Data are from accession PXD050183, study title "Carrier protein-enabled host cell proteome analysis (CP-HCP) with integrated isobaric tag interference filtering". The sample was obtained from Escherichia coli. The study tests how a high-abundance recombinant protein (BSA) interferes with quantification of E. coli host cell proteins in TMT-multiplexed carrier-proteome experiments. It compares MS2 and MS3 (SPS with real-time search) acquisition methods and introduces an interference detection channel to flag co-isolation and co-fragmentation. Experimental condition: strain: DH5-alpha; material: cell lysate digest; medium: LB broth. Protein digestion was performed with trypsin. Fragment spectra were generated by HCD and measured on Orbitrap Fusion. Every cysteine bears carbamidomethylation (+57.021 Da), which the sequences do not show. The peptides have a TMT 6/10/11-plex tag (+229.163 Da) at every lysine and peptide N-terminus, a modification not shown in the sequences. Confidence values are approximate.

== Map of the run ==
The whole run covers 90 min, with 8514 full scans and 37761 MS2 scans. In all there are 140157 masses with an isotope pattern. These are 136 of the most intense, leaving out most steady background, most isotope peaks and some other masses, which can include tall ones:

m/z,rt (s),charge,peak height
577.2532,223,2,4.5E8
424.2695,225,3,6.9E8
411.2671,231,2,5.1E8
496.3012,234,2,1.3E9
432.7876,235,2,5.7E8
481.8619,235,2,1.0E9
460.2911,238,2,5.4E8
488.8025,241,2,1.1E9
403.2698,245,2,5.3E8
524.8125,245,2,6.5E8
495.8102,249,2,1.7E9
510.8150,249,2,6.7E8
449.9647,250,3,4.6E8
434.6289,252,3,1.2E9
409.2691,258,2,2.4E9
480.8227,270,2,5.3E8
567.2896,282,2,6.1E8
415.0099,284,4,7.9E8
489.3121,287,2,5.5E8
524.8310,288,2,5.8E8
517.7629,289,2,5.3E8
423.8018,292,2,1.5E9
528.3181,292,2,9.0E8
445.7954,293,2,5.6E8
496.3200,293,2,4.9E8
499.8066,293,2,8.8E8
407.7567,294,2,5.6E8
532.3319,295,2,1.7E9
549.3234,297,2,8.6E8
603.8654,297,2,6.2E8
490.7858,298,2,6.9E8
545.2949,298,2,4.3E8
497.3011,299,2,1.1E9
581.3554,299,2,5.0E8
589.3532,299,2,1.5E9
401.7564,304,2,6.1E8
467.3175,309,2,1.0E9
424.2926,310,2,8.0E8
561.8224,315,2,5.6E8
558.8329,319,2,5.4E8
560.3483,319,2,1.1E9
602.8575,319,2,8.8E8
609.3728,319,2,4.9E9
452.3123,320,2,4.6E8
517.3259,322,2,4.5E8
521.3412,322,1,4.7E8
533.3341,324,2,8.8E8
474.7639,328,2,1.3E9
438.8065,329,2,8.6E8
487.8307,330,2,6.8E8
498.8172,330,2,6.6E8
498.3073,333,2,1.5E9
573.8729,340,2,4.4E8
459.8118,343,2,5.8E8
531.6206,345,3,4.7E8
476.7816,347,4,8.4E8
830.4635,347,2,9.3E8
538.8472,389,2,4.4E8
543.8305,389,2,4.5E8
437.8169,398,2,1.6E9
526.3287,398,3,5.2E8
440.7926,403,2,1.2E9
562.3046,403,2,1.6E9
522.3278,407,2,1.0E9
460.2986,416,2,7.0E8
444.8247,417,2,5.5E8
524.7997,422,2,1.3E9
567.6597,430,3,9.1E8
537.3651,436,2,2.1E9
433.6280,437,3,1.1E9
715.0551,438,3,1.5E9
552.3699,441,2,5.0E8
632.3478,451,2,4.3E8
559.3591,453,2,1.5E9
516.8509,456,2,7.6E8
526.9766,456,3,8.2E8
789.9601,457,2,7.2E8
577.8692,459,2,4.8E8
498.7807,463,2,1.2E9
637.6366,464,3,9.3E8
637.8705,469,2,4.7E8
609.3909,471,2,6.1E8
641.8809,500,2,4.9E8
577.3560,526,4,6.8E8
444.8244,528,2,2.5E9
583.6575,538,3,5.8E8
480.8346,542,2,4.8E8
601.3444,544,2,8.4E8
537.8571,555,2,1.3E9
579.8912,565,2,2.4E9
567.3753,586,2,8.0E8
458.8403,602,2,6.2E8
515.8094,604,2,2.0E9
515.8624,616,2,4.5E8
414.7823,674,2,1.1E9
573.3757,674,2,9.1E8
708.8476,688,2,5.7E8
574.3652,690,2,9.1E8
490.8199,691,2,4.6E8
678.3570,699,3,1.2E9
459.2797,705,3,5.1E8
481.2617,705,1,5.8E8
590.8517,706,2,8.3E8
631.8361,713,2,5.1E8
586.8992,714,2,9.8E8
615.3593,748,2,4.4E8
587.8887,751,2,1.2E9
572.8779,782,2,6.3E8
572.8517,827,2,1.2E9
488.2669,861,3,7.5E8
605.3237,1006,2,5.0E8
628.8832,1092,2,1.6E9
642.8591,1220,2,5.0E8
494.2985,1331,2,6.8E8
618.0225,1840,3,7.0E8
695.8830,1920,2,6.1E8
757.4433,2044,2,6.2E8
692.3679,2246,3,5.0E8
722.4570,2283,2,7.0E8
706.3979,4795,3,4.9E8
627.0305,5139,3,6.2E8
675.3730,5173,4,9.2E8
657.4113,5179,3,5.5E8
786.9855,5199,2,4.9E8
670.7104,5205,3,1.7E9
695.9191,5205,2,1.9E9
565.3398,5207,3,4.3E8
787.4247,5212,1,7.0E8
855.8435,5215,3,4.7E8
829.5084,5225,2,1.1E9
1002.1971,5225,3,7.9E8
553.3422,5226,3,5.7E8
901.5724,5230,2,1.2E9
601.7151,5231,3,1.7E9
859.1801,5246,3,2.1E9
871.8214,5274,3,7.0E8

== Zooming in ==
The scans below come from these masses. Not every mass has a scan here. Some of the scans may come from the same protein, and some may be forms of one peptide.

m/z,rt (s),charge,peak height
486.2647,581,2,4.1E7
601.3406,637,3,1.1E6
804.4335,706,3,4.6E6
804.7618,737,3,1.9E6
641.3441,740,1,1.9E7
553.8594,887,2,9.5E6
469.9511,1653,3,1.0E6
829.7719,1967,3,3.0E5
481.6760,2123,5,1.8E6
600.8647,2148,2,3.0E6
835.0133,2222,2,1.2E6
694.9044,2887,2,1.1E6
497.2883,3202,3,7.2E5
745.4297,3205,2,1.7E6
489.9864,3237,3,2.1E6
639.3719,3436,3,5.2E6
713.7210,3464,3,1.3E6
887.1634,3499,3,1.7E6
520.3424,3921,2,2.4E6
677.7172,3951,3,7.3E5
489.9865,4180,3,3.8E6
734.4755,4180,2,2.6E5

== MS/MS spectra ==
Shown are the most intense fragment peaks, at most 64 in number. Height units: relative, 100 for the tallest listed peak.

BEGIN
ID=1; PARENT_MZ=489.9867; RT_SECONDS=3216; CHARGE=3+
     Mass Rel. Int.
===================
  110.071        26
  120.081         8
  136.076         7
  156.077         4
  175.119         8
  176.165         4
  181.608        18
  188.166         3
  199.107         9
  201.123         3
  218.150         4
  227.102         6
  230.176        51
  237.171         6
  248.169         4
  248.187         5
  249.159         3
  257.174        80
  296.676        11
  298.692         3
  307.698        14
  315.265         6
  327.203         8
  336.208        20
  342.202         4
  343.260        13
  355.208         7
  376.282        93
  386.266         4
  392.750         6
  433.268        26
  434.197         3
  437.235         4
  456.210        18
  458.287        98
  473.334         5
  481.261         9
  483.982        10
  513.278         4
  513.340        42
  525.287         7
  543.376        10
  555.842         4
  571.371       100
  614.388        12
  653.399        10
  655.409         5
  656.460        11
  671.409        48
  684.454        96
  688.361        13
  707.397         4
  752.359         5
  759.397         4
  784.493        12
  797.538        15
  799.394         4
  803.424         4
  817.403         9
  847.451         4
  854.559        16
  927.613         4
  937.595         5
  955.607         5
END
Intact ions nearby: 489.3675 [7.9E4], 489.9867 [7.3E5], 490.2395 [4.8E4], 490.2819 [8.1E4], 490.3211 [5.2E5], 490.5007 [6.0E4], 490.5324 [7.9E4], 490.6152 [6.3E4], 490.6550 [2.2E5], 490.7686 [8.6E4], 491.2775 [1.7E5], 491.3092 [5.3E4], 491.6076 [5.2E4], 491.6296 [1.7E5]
Best candidate: IDILIGTHK
How sure: 99%
Protein: Transcription-repair-coupling factor (mfd, P30958)
What each peak is: y1 +K 376.282 | y2 +H 513.340 | y2++ 257.174 | y3 +T 614.388 | y3++ 307.698 | y4 +G 671.409 | y4++ 336.208 | y5 +I 784.493 | y5++ 392.750 | b1 +I 343.260 | b2 +D 458.287 | b3 +I 571.371 | b4 +L 684.454 | b5 +I 797.538 | b6 +G 854.559 | b7 +T 955.607 | y3-H2O++ 298.692 | y4-H2O 653.399 | y4-H2O++ 327.203 | b7-H2O 937.595 | a1 315.265 | a3 543.376 | a4 656.460 | a7 927.613 | prec-H2O+++ 483.982 | imm(H) 110.071

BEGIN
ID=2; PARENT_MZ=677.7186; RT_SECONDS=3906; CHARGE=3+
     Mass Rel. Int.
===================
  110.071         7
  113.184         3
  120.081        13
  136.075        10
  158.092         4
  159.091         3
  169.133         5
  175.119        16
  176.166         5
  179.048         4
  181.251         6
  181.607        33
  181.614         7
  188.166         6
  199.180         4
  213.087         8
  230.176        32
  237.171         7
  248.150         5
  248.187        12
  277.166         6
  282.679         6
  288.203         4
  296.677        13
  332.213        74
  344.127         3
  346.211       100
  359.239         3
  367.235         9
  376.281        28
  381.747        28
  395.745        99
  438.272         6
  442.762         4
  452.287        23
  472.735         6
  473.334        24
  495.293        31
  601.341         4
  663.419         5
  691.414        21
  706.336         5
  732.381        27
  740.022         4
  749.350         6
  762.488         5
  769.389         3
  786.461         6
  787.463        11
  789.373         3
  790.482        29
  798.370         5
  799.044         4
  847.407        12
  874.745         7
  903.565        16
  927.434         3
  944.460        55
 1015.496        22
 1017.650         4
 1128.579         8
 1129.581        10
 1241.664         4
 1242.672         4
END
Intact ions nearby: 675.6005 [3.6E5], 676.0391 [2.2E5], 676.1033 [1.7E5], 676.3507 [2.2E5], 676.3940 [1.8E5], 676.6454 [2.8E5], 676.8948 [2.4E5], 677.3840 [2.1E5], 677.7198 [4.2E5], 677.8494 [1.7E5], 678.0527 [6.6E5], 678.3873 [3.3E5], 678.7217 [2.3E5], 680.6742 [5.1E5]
Best candidate: HAGPVVLIAPDMQNALR
How sure: 99%
Protein: Transcription-repair-coupling factor (mfd, P30958)
What each peak is: y1 +R 175.119 | y2 +L 288.203 | y3 +A 359.239 | y5 +QN 601.341 | y6 +M 732.381 | y7 +D 847.407 | y8 +P 944.460 | y8++ 472.735 | y9 +A 1015.496 | y10 +I 1128.579 | y11 +L 1241.664 | b1 +H 367.235 | b2 +A 438.272 | b3 +G 495.293 | b3++ 248.150 | b4++ +P 296.677 | b5 +V 691.414 | b5++ 346.211 | b6 +V 790.482 | b6++ 395.745 | b7 +L 903.565 | b7++ 452.287 | y1-NH3 158.092 | y8-NH3 927.434 | a5 663.419 | a6 762.488 | internal PD 213.087 | internal PDM 344.127 | imm(H) 110.071 | y10 iso1 1129.581 | y11 iso1 1242.672

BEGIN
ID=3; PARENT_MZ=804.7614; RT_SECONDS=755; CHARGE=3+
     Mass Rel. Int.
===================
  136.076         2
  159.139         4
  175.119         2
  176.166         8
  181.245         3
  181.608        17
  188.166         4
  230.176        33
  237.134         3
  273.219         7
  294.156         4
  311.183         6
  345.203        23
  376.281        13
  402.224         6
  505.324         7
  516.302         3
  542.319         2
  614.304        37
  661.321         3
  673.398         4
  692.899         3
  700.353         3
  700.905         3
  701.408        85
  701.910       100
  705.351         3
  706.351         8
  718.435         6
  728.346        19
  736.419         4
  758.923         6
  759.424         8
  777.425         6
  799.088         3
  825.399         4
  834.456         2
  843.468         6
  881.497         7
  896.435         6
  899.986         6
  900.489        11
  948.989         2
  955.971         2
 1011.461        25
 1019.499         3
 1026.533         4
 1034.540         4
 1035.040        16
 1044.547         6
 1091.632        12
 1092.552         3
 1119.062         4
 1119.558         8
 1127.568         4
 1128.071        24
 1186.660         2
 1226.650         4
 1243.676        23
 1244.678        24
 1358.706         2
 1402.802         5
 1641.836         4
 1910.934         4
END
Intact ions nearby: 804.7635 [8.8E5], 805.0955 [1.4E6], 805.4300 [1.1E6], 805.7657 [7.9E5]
Best candidate: DGPDNPAN[Deamidated]GPRPLYNVEK
How sure: 98%
Protein: Membrane protein insertase YidC (yidC, P65625)
What each peak is: y1 +K 376.281 | y2 +E 505.324 | y4 +NV 718.435 | y5 +Y 881.497 | y7 +PL 1091.632 | y10++ +GPR 701.408 | y11++ +N[Deamidated] 758.923 | y14++ +NPA 899.986 | y17++ +GPD 1034.540 | b1 +D 345.203 | b2 +G 402.224 | b4 +PD 614.304 | b5 +N 728.346 | b6 +P 825.399 | b7 +A 896.435 | b8 +N[Deamidated] 1011.461 | b11++ +GPR 661.321 | y10-NH3++ 692.899 | y13-NH3++ 834.456 | y15-NH3++ 948.989 | a5 700.353 | prec-NH3+++ 799.088 | internal GPR 311.183 | imm(Y) 136.076 | y10++ iso1 701.910 | y11++ iso1 759.424 | y14++ iso1 900.489

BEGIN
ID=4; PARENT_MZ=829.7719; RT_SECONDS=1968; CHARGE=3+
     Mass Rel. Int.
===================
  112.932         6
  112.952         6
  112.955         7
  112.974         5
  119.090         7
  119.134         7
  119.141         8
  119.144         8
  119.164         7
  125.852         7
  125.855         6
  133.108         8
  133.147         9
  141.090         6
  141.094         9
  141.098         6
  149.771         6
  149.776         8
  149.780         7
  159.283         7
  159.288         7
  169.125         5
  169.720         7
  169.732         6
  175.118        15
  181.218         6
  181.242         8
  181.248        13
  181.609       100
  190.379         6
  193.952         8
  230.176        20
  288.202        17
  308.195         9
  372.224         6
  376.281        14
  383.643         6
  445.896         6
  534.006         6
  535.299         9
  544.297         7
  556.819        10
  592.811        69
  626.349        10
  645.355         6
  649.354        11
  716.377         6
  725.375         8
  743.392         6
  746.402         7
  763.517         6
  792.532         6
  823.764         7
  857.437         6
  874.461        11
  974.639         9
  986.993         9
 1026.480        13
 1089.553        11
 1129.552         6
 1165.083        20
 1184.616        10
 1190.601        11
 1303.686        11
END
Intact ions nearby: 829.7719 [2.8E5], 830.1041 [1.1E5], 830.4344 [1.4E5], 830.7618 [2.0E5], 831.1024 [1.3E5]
Best candidate: AGREPSLEDLTSQQTEVELR
How sure: 99%
Protein: Transcription-repair-coupling factor (mfd, P30958)
What each peak is: y1 +R 175.118 | y2 +L 288.202 | y5 +EVE 645.355 | y6 +T 746.402 | y7 +Q 874.461 | y9 +SQ 1089.553 | y10 +T 1190.601 | y11 +L 1303.686 | b8++ 535.299 | b9 +D 1184.616 | b9++ 592.811 | b10++ +L 649.354 | b12++ +TS 743.392 | y7-NH3 857.437 | b4-NH3 626.349 | prec-H2O+++ 823.764

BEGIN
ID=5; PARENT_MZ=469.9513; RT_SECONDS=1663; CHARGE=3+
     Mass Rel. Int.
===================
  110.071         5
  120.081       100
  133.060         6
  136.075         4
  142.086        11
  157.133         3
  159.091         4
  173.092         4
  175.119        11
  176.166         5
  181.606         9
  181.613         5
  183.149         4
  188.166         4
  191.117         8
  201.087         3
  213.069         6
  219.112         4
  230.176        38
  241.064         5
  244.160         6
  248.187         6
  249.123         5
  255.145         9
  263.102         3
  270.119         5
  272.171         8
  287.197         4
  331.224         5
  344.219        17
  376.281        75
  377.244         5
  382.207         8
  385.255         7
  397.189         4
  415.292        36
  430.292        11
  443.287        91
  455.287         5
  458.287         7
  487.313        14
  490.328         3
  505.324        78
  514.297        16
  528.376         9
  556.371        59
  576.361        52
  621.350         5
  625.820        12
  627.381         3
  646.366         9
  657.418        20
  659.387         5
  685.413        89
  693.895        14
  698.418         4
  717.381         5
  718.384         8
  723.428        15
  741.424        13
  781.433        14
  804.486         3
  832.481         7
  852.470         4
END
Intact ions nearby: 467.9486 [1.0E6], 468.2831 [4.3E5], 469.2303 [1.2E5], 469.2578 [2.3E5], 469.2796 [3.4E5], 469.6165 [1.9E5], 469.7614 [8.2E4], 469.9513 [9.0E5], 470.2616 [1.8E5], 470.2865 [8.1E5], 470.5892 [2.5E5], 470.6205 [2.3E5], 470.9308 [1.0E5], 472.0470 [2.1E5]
Best candidate: GGVIEFAEK
How sure: 99%
Protein: Transcription-repair-coupling factor (mfd, P30958)
What each peak is: y1 +K 376.281 | y2 +E 505.324 | y3 +A 576.361 | y4 +F 723.428 | y5 +E 852.470 | b1 +G 287.197 | b2 +G 344.219 | b3 +V 443.287 | b4 +I 556.371 | b5 +E 685.413 | b6 +F 832.481 | y2-H2O 487.313 | y2-H2O++ 244.160 | a3 415.292 | a4 528.376 | a5 657.418 | a6 804.486 | internal AE-CO 173.092 | internal AE 201.087 | imm(F) 120.081

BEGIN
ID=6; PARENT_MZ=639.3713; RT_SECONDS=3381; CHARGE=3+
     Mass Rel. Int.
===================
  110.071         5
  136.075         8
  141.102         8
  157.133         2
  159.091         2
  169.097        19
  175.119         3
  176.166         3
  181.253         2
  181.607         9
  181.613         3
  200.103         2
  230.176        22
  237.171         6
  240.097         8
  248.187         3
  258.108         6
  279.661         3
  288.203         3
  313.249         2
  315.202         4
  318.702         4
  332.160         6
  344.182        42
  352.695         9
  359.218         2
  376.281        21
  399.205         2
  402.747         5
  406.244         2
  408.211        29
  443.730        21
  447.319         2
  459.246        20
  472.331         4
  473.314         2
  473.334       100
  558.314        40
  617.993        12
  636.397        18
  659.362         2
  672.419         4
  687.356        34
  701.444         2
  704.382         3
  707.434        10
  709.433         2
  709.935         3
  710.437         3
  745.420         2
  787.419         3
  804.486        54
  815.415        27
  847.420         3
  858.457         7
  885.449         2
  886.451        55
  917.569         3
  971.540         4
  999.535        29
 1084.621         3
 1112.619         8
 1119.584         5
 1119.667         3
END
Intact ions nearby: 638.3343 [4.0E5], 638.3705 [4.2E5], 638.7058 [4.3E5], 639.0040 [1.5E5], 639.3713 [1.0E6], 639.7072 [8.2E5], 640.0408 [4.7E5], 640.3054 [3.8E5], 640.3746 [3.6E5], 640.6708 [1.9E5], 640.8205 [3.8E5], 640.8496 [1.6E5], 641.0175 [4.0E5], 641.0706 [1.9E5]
Best candidate: GGDVEQALLPAYPK
How sure: 99%
Protein: Membrane protein insertase YidC (yidC, P65625)
What each peak is: y1 +K 376.281 | y2 +P 473.334 | y2++ 237.171 | y3 +Y 636.397 | y3++ 318.702 | y4 +A 707.434 | y5 +P 804.486 | y5++ 402.747 | y6 +L 917.569 | b3 +GGD 459.246 | b4 +V 558.314 | b5 +E 687.356 | b6 +Q 815.415 | b7 +A 886.451 | b8 +L 999.535 | b9 +L 1112.619 | a5 659.362 | a6 787.419 | a7 858.457 | a8 971.540 | a9 1084.621 | internal PA-CO 141.102 | internal PA 169.097 | internal QA 200.103 | internal EQ-H2O 240.097 | internal EQ 258.108 | imm(Y) 136.075

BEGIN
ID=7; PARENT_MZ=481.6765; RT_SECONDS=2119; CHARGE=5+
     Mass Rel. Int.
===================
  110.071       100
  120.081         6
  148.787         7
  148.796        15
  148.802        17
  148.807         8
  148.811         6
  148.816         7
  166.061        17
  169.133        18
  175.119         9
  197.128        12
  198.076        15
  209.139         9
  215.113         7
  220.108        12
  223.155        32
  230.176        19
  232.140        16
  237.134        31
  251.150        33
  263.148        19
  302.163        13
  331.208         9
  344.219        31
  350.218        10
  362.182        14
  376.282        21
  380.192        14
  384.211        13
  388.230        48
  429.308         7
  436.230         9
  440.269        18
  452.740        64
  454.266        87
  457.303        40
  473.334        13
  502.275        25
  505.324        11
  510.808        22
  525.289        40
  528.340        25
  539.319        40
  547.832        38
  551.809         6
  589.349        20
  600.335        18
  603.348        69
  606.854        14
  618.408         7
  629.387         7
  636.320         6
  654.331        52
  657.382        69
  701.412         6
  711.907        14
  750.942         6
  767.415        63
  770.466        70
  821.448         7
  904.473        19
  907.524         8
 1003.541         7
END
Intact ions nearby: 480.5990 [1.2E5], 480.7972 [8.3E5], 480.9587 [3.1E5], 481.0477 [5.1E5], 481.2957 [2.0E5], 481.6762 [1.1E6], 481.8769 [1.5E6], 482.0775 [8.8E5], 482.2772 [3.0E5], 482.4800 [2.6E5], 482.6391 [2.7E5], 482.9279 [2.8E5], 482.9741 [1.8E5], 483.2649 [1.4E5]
Best candidate: NLAELHIGQPVVHLEHGVGR
How sure: 99%
Protein: Transcription-repair-coupling factor (mfd, P30958)
What each peak is: y1 +R 175.119 | y2 +G 232.140 | y3 +V 331.208 | y4 +G 388.230 | y5 +H 525.289 | y5++ 263.148 | y6 +E 654.331 | y7 +L 767.415 | y7++ 384.211 | y8 +H 904.473 | y8++ 452.740 | y8+++ 302.163 | y9 +V 1003.541 | y9++ 502.275 | y10++ +V 551.809 | y11++ +P 600.335 | b4 657.382 | b5 +L 770.466 | b6 +H 907.524 | b6++ 454.266 | b7++ +I 510.808 | b8++ +G 539.319 | b9++ +Q 603.348 | b11++ +PV 701.412 | b12++ +V 750.942 | y2-NH3 215.113 | y6-H2O 636.320 | b2-NH3 440.269 | internal PV-CO 169.133 | internal PV 197.128 | internal VH-CO 209.139 | internal LH-CO 223.155 | internal VH 237.134 | internal LH 251.150 | internal VHL 350.218 | internal ELH-H2O 362.182 | internal ELH 380.192 | internal HIGQ 436.230 | imm(H) 110.071

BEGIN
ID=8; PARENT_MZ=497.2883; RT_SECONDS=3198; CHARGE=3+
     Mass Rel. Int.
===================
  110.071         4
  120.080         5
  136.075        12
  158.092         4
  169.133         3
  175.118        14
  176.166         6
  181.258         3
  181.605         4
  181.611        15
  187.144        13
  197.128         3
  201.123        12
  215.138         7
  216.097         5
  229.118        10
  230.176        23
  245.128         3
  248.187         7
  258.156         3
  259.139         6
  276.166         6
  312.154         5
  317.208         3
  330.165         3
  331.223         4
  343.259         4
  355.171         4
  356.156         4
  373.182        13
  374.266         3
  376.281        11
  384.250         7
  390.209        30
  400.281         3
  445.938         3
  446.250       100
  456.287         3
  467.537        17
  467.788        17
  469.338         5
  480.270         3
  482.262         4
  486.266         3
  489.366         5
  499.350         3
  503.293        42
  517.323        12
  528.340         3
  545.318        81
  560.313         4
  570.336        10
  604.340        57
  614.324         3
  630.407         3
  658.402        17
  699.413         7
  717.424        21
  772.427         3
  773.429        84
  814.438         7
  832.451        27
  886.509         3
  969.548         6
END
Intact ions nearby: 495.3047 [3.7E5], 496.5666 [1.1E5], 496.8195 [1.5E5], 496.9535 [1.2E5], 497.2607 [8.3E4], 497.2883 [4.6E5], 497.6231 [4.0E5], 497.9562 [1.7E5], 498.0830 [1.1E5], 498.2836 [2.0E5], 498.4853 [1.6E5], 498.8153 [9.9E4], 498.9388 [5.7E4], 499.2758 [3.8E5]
Best candidate: TDVLDLTINTR
How sure: 99%
Protein: Membrane protein insertase YidC (yidC, P65625)
What each peak is: y1 +R 175.118 | y2 +T 276.166 | y3 +N 390.209 | y4 +I 503.293 | y5 +T 604.340 | y6 +L 717.424 | y7 +D 832.451 | b4 658.402 | b5 +D 773.429 | b6 +L 886.509 | y1-NH3 158.092 | y2-H2O 258.156 | y2-NH3 259.139 | y3-NH3 373.182 | y4-NH3 486.266 | y6-H2O 699.413 | y7-H2O 814.438 | b7-H2O 969.548 | internal LT-CO 187.144 | internal LT-H2O 197.128 | internal LD-CO 201.123 | internal LT 215.138 | internal NT 216.097 | internal LD 229.118 | internal DLT-H2O 312.154 | internal DLT 330.165

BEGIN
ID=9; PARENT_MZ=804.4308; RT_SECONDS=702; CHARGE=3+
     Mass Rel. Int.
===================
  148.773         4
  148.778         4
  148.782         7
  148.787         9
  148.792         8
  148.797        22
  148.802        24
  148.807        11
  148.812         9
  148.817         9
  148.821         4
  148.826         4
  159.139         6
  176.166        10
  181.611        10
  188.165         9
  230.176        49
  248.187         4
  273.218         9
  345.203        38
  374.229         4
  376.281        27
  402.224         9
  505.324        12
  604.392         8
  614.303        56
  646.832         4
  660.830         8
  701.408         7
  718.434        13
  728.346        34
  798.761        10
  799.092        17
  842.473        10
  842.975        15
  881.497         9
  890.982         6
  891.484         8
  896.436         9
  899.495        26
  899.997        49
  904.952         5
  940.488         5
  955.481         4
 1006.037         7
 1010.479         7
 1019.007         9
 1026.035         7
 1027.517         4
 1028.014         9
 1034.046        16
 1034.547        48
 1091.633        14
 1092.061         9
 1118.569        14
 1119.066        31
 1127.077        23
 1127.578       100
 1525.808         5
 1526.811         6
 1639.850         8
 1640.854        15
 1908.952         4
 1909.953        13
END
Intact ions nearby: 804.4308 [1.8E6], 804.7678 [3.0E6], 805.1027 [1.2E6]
Compared with scan 3, the neutral mass is about 0.99 Da lighter. The peaks in common include scan 3's b5, b7, y1, y2, y4, y5, y7 and y10++. Shifted by that mass, divided by the ion's charge: that scan's b8 to 1010.479, b11++ to 660.830, y14++ to 899.495, y17++ to 1034.046.
Best candidate: DGPDNPANGPRPLYNVEK
How sure: 99%
Protein: Membrane protein insertase YidC (yidC, P65625)
What each peak is: y1 +K 376.281 | y2 +E 505.324 | y3 +V 604.392 | y4 +N 718.434 | y5 +Y 881.497 | y7 +PL 1091.633 | y10++ +GPR 701.408 | y13++ +PAN 842.473 | y14++ +N 899.495 | y17++ +GPD 1034.046 | b1 +D 345.203 | b2 +G 402.224 | b4 +PD 614.303 | b5 +N 728.346 | b7 +PA 896.436 | b8 +N 1010.479 | b11++ +GPR 660.830 | y14-NH3++ 890.982 | a2 374.229 | prec-NH3+++ 798.761 | prec-NH3+++ iso1 799.092 | y13++ iso1 842.975 | y14-NH3++ iso1 891.484 | y14++ iso1 899.997

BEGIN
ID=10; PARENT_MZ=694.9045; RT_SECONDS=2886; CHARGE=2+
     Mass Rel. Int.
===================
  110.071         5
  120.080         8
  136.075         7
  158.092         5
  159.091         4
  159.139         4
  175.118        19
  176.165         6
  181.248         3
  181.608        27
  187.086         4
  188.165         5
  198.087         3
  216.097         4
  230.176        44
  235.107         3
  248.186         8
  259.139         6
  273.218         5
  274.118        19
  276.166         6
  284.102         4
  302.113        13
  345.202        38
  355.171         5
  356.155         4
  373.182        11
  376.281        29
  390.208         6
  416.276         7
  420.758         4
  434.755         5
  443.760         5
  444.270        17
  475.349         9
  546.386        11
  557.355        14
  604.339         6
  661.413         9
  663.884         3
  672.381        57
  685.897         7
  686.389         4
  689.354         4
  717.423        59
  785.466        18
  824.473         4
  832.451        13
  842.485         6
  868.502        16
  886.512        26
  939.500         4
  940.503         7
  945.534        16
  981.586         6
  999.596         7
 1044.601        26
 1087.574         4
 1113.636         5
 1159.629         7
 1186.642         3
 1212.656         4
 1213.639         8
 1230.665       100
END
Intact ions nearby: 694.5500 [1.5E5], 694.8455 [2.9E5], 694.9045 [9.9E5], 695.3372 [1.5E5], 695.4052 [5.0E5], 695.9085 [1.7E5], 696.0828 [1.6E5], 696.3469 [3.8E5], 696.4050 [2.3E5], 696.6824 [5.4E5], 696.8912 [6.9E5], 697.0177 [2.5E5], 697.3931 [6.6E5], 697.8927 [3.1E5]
Relative to scan 8, this peptide measures about 101.05 Da lighter. Recurring here: scan 8's y1, y2, y3, y5, y6 and y7. Moved by the same mass: that scan's b4 to 557.355 (b3 here), b5 to 672.381 (b4 here), b6 to 785.466 (b5 here).
Best candidate: DVLDLTINTR
How sure: 99%
Protein: Membrane protein insertase YidC (yidC, P65625)
What each peak is: y1 +R 175.118 | y2 +T 276.166 | y3 +N 390.208 | y5 +TI 604.339 | y6 +L 717.423 | y7 +D 832.451 | y8 +L 945.534 | y9 +V 1044.601 | b1 +D 345.202 | b2 +V 444.270 | b3 +L 557.355 | b4 +D 672.381 | b5 +L 785.466 | b6 +T 886.512 | b7 +I 999.596 | b8 +N 1113.636 | y1-NH3 158.092 | y2-NH3 259.139 | y3-NH3 373.182 | b6-H2O 868.502 | b7-H2O 981.586 | a2 416.276 | prec-H2O++ 685.897 | prec-NH3++ 686.389 | internal NT-H2O 198.087 | internal NT 216.097

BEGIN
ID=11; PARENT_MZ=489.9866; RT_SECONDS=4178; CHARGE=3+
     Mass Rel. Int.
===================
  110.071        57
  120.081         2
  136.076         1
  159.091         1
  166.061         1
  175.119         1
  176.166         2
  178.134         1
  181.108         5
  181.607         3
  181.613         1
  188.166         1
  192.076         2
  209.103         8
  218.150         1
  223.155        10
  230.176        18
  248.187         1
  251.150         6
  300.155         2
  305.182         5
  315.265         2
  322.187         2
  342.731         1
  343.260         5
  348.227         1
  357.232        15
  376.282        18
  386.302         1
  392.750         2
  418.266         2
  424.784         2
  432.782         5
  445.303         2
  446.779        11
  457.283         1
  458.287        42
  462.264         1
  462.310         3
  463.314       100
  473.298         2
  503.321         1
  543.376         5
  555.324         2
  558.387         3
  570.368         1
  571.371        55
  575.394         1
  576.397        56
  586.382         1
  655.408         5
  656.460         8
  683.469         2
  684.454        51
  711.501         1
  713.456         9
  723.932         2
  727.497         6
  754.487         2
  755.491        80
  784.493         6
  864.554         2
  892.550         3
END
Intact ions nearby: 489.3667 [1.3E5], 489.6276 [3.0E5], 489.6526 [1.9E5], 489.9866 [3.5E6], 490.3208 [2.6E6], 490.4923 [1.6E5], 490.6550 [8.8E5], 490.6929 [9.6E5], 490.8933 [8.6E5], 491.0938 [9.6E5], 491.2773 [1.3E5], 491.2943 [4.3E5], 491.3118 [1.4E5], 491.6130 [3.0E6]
Same precursor as scan 1, but 16 min later. Shared peaks include that scan's b1, b2, b3, b4, y1, y5 and y5++.
Best candidate: IDILIGTHK
How sure: 90%
Protein: Transcription-repair-coupling factor (mfd, P30958)
What each peak is: y1 +K 376.282 | y5 784.493 | y5++ 392.750 | b1 +I 343.260 | b2 +D 458.287 | b3 +I 571.371 | b4 +L 684.454 | a1 315.265 | a3 543.376 | a4 656.460 | imm(H) 110.071

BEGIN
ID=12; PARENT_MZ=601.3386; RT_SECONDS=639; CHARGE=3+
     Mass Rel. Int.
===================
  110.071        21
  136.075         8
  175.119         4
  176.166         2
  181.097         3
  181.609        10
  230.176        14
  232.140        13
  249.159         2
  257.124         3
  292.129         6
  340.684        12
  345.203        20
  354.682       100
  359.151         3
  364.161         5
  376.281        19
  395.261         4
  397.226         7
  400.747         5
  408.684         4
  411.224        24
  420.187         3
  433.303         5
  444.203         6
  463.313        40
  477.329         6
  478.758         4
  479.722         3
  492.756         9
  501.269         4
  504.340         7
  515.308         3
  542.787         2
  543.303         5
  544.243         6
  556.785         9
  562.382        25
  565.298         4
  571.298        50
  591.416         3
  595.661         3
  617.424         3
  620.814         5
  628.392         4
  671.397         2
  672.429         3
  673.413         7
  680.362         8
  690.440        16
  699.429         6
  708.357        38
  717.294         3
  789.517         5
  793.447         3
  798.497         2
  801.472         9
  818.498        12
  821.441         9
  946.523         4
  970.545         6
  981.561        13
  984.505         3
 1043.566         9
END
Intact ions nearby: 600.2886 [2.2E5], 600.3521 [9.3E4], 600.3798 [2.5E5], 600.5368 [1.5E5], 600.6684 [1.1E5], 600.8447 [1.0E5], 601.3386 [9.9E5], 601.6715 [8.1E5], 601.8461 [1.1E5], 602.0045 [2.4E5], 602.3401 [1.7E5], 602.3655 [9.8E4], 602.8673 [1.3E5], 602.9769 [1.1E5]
Best candidate: DPEHIYQQVSK
How sure: 99%
Protein: Transcription-repair-coupling factor (mfd, P30958)
What each peak is: y1 +K 376.281 | y2 +S 463.313 | y3 +V 562.382 | y4 +Q 690.440 | y5 +Q 818.498 | y6 +Y 981.561 | b1 +D 345.203 | b3 +PE 571.298 | b4 +H 708.357 | b4++ 354.682 | b5 +I 821.441 | b5++ 411.224 | b6 +Y 984.505 | b6++ 492.756 | b7++ +Q 556.785 | b8++ +Q 620.814 | y4-H2O 672.429 | y4-NH3 673.413 | y5-NH3 801.472 | y5-H2O++ 400.747 | a3 543.303 | a4 680.362 | a5 793.447 | prec-NH3+++ 595.661 | internal QQ 257.124 | internal YQ 292.129 | imm(H) 110.071 | imm(Y) 136.075

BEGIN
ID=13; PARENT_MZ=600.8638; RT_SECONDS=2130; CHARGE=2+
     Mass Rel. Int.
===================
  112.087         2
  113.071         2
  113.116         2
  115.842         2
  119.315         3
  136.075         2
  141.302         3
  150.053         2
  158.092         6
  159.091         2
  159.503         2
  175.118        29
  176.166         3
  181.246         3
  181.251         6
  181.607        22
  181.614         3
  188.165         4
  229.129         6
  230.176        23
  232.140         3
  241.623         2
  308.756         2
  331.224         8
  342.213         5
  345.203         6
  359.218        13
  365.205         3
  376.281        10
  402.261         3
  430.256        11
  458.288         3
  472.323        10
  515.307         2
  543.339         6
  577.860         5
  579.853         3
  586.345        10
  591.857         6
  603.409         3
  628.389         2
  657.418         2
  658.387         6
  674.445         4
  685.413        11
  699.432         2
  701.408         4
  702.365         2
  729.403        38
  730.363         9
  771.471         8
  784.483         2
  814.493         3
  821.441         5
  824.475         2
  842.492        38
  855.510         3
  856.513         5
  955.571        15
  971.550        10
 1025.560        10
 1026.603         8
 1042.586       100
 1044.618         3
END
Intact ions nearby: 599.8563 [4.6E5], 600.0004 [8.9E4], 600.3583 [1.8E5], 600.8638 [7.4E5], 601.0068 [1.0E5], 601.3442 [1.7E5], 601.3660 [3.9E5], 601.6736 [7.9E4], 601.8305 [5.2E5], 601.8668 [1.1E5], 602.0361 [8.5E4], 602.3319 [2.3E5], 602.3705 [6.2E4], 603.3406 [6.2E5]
Best candidate: EALGELLAR
How sure: 85%
Protein: Transcription-repair-coupling factor (mfd, P30958)
What each peak is: y1 +R 175.118 | y4 +LLA 472.323 | y6 +GE 658.387 | y7 +L 771.471 | b1 +E 359.218 | b2 +A 430.256 | b3 +L 543.339 | b5 +GE 729.403 | b6 +L 842.492 | b7 +L 955.571 | b8 +A 1026.603 | y1-NH3 158.092 | y2-NH3 229.129 | y3-NH3 342.213 | b6-H2O 824.475 | a1 331.224 | a2 402.261 | a5 701.408 | a6 814.493 | prec-H2O++ 591.857 | imm(R-NH3) 112.087

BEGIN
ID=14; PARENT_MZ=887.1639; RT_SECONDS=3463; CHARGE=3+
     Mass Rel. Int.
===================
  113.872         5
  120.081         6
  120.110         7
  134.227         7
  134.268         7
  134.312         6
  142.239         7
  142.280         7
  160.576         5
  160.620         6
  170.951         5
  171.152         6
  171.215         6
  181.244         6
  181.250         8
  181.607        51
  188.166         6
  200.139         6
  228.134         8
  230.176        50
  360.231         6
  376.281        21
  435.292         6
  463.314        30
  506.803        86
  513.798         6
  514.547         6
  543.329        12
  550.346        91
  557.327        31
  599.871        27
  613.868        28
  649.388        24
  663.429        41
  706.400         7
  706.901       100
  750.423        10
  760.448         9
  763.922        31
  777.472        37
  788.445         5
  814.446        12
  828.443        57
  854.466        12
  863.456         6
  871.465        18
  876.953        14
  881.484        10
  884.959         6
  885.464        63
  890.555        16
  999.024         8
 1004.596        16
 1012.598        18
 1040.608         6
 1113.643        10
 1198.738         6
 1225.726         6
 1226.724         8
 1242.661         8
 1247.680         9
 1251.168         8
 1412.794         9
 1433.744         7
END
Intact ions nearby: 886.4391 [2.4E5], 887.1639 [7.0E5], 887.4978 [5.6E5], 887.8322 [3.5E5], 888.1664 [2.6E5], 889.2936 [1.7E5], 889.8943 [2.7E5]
Best candidate: YKFDTIADNENLNISSK
How sure: 99%
Protein: Membrane protein insertase YidC (yidC, P65625)
What each peak is: y1 +K 376.281 | y2 +S 463.314 | y3 +S 550.346 | y4 +I 663.429 | y5 +N 777.472 | y6 +L 890.555 | y7 +N 1004.596 | y9 +NE 1247.680 | y11 +AD 1433.744 | b4 1012.598 | b4++ 506.803 | b5 +T 1113.643 | b5++ 557.327 | b6 +I 1226.724 | b6++ 613.868 | b7++ +A 649.388 | b8 +D 1412.794 | b8++ 706.901 | b9++ +N 763.922 | b10++ +E 828.443 | b11++ +N 885.464 | b13++ +LN 999.024 | y5-NH3 760.448 | b11-NH3++ 876.953 | a6 1198.738 | prec-NH3+++ 881.484 | imm(F) 120.081

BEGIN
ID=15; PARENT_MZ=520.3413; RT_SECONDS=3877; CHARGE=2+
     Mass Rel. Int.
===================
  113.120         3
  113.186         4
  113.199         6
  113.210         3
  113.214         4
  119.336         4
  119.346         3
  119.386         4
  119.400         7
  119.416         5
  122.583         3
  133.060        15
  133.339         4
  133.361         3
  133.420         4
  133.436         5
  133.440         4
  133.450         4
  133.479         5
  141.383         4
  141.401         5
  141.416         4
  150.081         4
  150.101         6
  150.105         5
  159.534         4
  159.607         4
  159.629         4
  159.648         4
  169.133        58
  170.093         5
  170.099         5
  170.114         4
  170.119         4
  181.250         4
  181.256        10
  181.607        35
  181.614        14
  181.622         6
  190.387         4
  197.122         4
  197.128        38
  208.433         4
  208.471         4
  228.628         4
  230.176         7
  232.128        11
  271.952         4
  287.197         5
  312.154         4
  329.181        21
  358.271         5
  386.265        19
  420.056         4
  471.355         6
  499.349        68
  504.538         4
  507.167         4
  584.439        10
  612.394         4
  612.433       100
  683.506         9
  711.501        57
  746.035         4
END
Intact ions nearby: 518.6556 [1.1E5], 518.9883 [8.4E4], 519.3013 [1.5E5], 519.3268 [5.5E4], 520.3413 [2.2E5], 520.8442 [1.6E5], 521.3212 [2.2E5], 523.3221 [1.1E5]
Best candidate: GVLIVPVN
How sure: 99%
Protein: Transcription-repair-coupling factor (mfd, P30958)
What each peak is: y1 +N 133.060 | y2 +V 232.128 | y3 +P 329.181 | b1 +G 287.197 | b2 +V 386.265 | b3 +L 499.349 | b4 +I 612.433 | b5 +V 711.501 | y3-NH3 312.154 | a2 358.271 | a3 471.355 | a4 584.439 | a5 683.506 | internal VP-CO 169.133 | internal VP 197.128

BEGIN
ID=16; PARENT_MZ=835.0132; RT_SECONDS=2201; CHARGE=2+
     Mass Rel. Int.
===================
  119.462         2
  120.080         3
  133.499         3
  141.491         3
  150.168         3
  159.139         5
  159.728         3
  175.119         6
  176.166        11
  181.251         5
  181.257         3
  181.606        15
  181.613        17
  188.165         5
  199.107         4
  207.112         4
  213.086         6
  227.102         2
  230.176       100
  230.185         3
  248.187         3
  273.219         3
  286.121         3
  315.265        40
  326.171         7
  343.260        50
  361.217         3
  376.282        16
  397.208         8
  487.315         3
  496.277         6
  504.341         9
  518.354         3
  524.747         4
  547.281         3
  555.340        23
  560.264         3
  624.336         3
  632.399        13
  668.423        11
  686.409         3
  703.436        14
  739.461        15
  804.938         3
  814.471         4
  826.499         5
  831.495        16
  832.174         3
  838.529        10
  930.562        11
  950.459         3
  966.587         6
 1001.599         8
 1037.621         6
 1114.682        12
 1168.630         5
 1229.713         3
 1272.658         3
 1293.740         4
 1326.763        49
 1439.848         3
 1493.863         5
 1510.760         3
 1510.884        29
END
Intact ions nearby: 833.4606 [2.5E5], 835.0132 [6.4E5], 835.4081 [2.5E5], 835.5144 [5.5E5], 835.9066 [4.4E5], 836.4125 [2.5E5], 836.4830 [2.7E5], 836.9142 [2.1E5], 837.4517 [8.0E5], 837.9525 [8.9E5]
Best candidate: LPDLAVQAQQK
How sure: 99%
Protein: Transcription-repair-coupling factor (mfd, P30958)
What each peak is: y1 +K 376.282 | y2 +Q 504.341 | y3 +Q 632.399 | y4 +A 703.436 | y5 +Q 831.495 | y6 +V 930.562 | y7 +A 1001.599 | y8 +L 1114.682 | y9 +D 1229.713 | y10 +P 1326.763 | b1 +L 343.260 | b3 +PD 555.340 | b4 +L 668.423 | b5 +A 739.461 | b6 +V 838.529 | b7 +Q 966.587 | b8 +A 1037.621 | b10 +QQ 1293.740 | y2-NH3 487.315 | y4-NH3 686.409 | y5-NH3 814.471 | a1 315.265 | prec-NH3++ 826.499 | internal PD 213.086 | internal PDL 326.171 | internal PDLA 397.208 | internal PDLAV 496.277 | internal PDLAVQ 624.336

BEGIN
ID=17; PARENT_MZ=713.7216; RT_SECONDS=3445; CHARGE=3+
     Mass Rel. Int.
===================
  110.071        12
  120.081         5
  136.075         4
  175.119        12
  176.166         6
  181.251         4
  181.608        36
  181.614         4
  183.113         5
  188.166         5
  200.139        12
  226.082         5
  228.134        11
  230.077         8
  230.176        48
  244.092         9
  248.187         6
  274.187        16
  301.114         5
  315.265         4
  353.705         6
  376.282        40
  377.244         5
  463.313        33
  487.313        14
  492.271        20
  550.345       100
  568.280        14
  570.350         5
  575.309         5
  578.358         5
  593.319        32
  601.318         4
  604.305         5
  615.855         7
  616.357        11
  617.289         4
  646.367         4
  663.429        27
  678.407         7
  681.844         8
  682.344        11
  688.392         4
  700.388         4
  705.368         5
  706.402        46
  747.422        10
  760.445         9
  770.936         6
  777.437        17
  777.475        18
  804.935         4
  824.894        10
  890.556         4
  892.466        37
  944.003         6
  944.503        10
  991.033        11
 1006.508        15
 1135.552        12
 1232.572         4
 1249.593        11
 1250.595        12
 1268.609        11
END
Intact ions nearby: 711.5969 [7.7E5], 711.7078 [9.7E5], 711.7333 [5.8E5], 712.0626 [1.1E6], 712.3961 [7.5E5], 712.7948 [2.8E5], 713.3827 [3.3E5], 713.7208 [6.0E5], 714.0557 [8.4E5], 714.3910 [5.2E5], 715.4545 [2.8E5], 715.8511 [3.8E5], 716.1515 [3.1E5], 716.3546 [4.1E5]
Against scan 14, the neutral mass is about 520.33 Da lighter. Shared peaks include that scan's y1, y2, y3, y4, y5 and y6. Shifted by that mass: scan 14's b4 to 492.271 (b2 here), b5 to 593.319 (b3 here), b6 to 706.402 (b4 here), b8 to 892.466 (b6 here).
Best candidate: FDTIADNENLNISSK
How sure: 99%
Protein: Membrane protein insertase YidC (yidC, P65625)
What each peak is: y1 +K 376.282 | y2 +S 463.313 | y3 +S 550.345 | y4 +I 663.429 | y5 +N 777.475 | y6 +L 890.556 | b1 +F 377.244 | b2 +D 492.271 | b3 +T 593.319 | b4 +I 706.402 | b5 +A 777.437 | b6 +D 892.466 | b7 +N 1006.508 | b8 +E 1135.552 | b9 +N 1249.593 | y5-NH3 760.445 | b3-H2O 575.309 | b4-H2O 688.392 | b9-NH3 1232.572 | a4 678.407 | internal NL-CO 200.139 | internal NE-H2O 226.082 | internal NL 228.134 | internal DN 230.077 | internal NE 244.092 | internal ADN 301.114 | imm(F) 120.081 | b9 iso1 1250.595

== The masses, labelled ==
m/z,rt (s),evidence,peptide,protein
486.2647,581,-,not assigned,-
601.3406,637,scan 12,DPEHIYQQVSK,mfd
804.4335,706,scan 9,DGPDNPANGPRPLYNVEK,yidC
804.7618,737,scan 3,DGPDNPAN[Deamidated]GPRPLYNVEK,yidC
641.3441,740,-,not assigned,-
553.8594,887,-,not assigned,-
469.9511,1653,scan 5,GGVIEFAEK,mfd
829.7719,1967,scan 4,AGREPSLEDLTSQQTEVELR,mfd
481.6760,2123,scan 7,NLAELHIGQPVVHLEHGVGR,mfd
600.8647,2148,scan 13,EALGELLAR,mfd
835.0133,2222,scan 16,LPDLAVQAQQK,mfd
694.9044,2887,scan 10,DVLDLTINTR,yidC
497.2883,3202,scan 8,TDVLDLTINTR,yidC
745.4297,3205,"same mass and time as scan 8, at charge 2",TDVLDLTINTR,yidC
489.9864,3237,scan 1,IDILIGTHK,mfd
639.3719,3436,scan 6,GGDVEQALLPAYPK,yidC
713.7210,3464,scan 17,FDTIADNENLNISSK,yidC
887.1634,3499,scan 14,YKFDTIADNENLNISSK,yidC
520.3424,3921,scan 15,GVLIVPVN,mfd
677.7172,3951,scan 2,HAGPVVLIAPDMQNALR,mfd
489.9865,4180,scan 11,IDILIGTHK,mfd
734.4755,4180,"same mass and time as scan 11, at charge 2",IDILIGTHK,mfd

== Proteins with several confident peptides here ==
- Scans 1, 2, 4, 5, 7, 11, 12, 13, 15 and 16: 9 peptides of Transcription-repair-coupling factor (mfd, P30958). These scans cover residues 38-54, 104-111, 240-250, 358-368, 396-404, 473-492, 704-712, 988-1007 and 1084-1092 of its 1148 residues.
- Scans 3, 6, 8, 9, 10, 14 and 17: 6 peptides of Membrane protein insertase YidC (yidC, P65625). These scans cover residues 65-89, 118-135 and 233-249 of its 548 residues.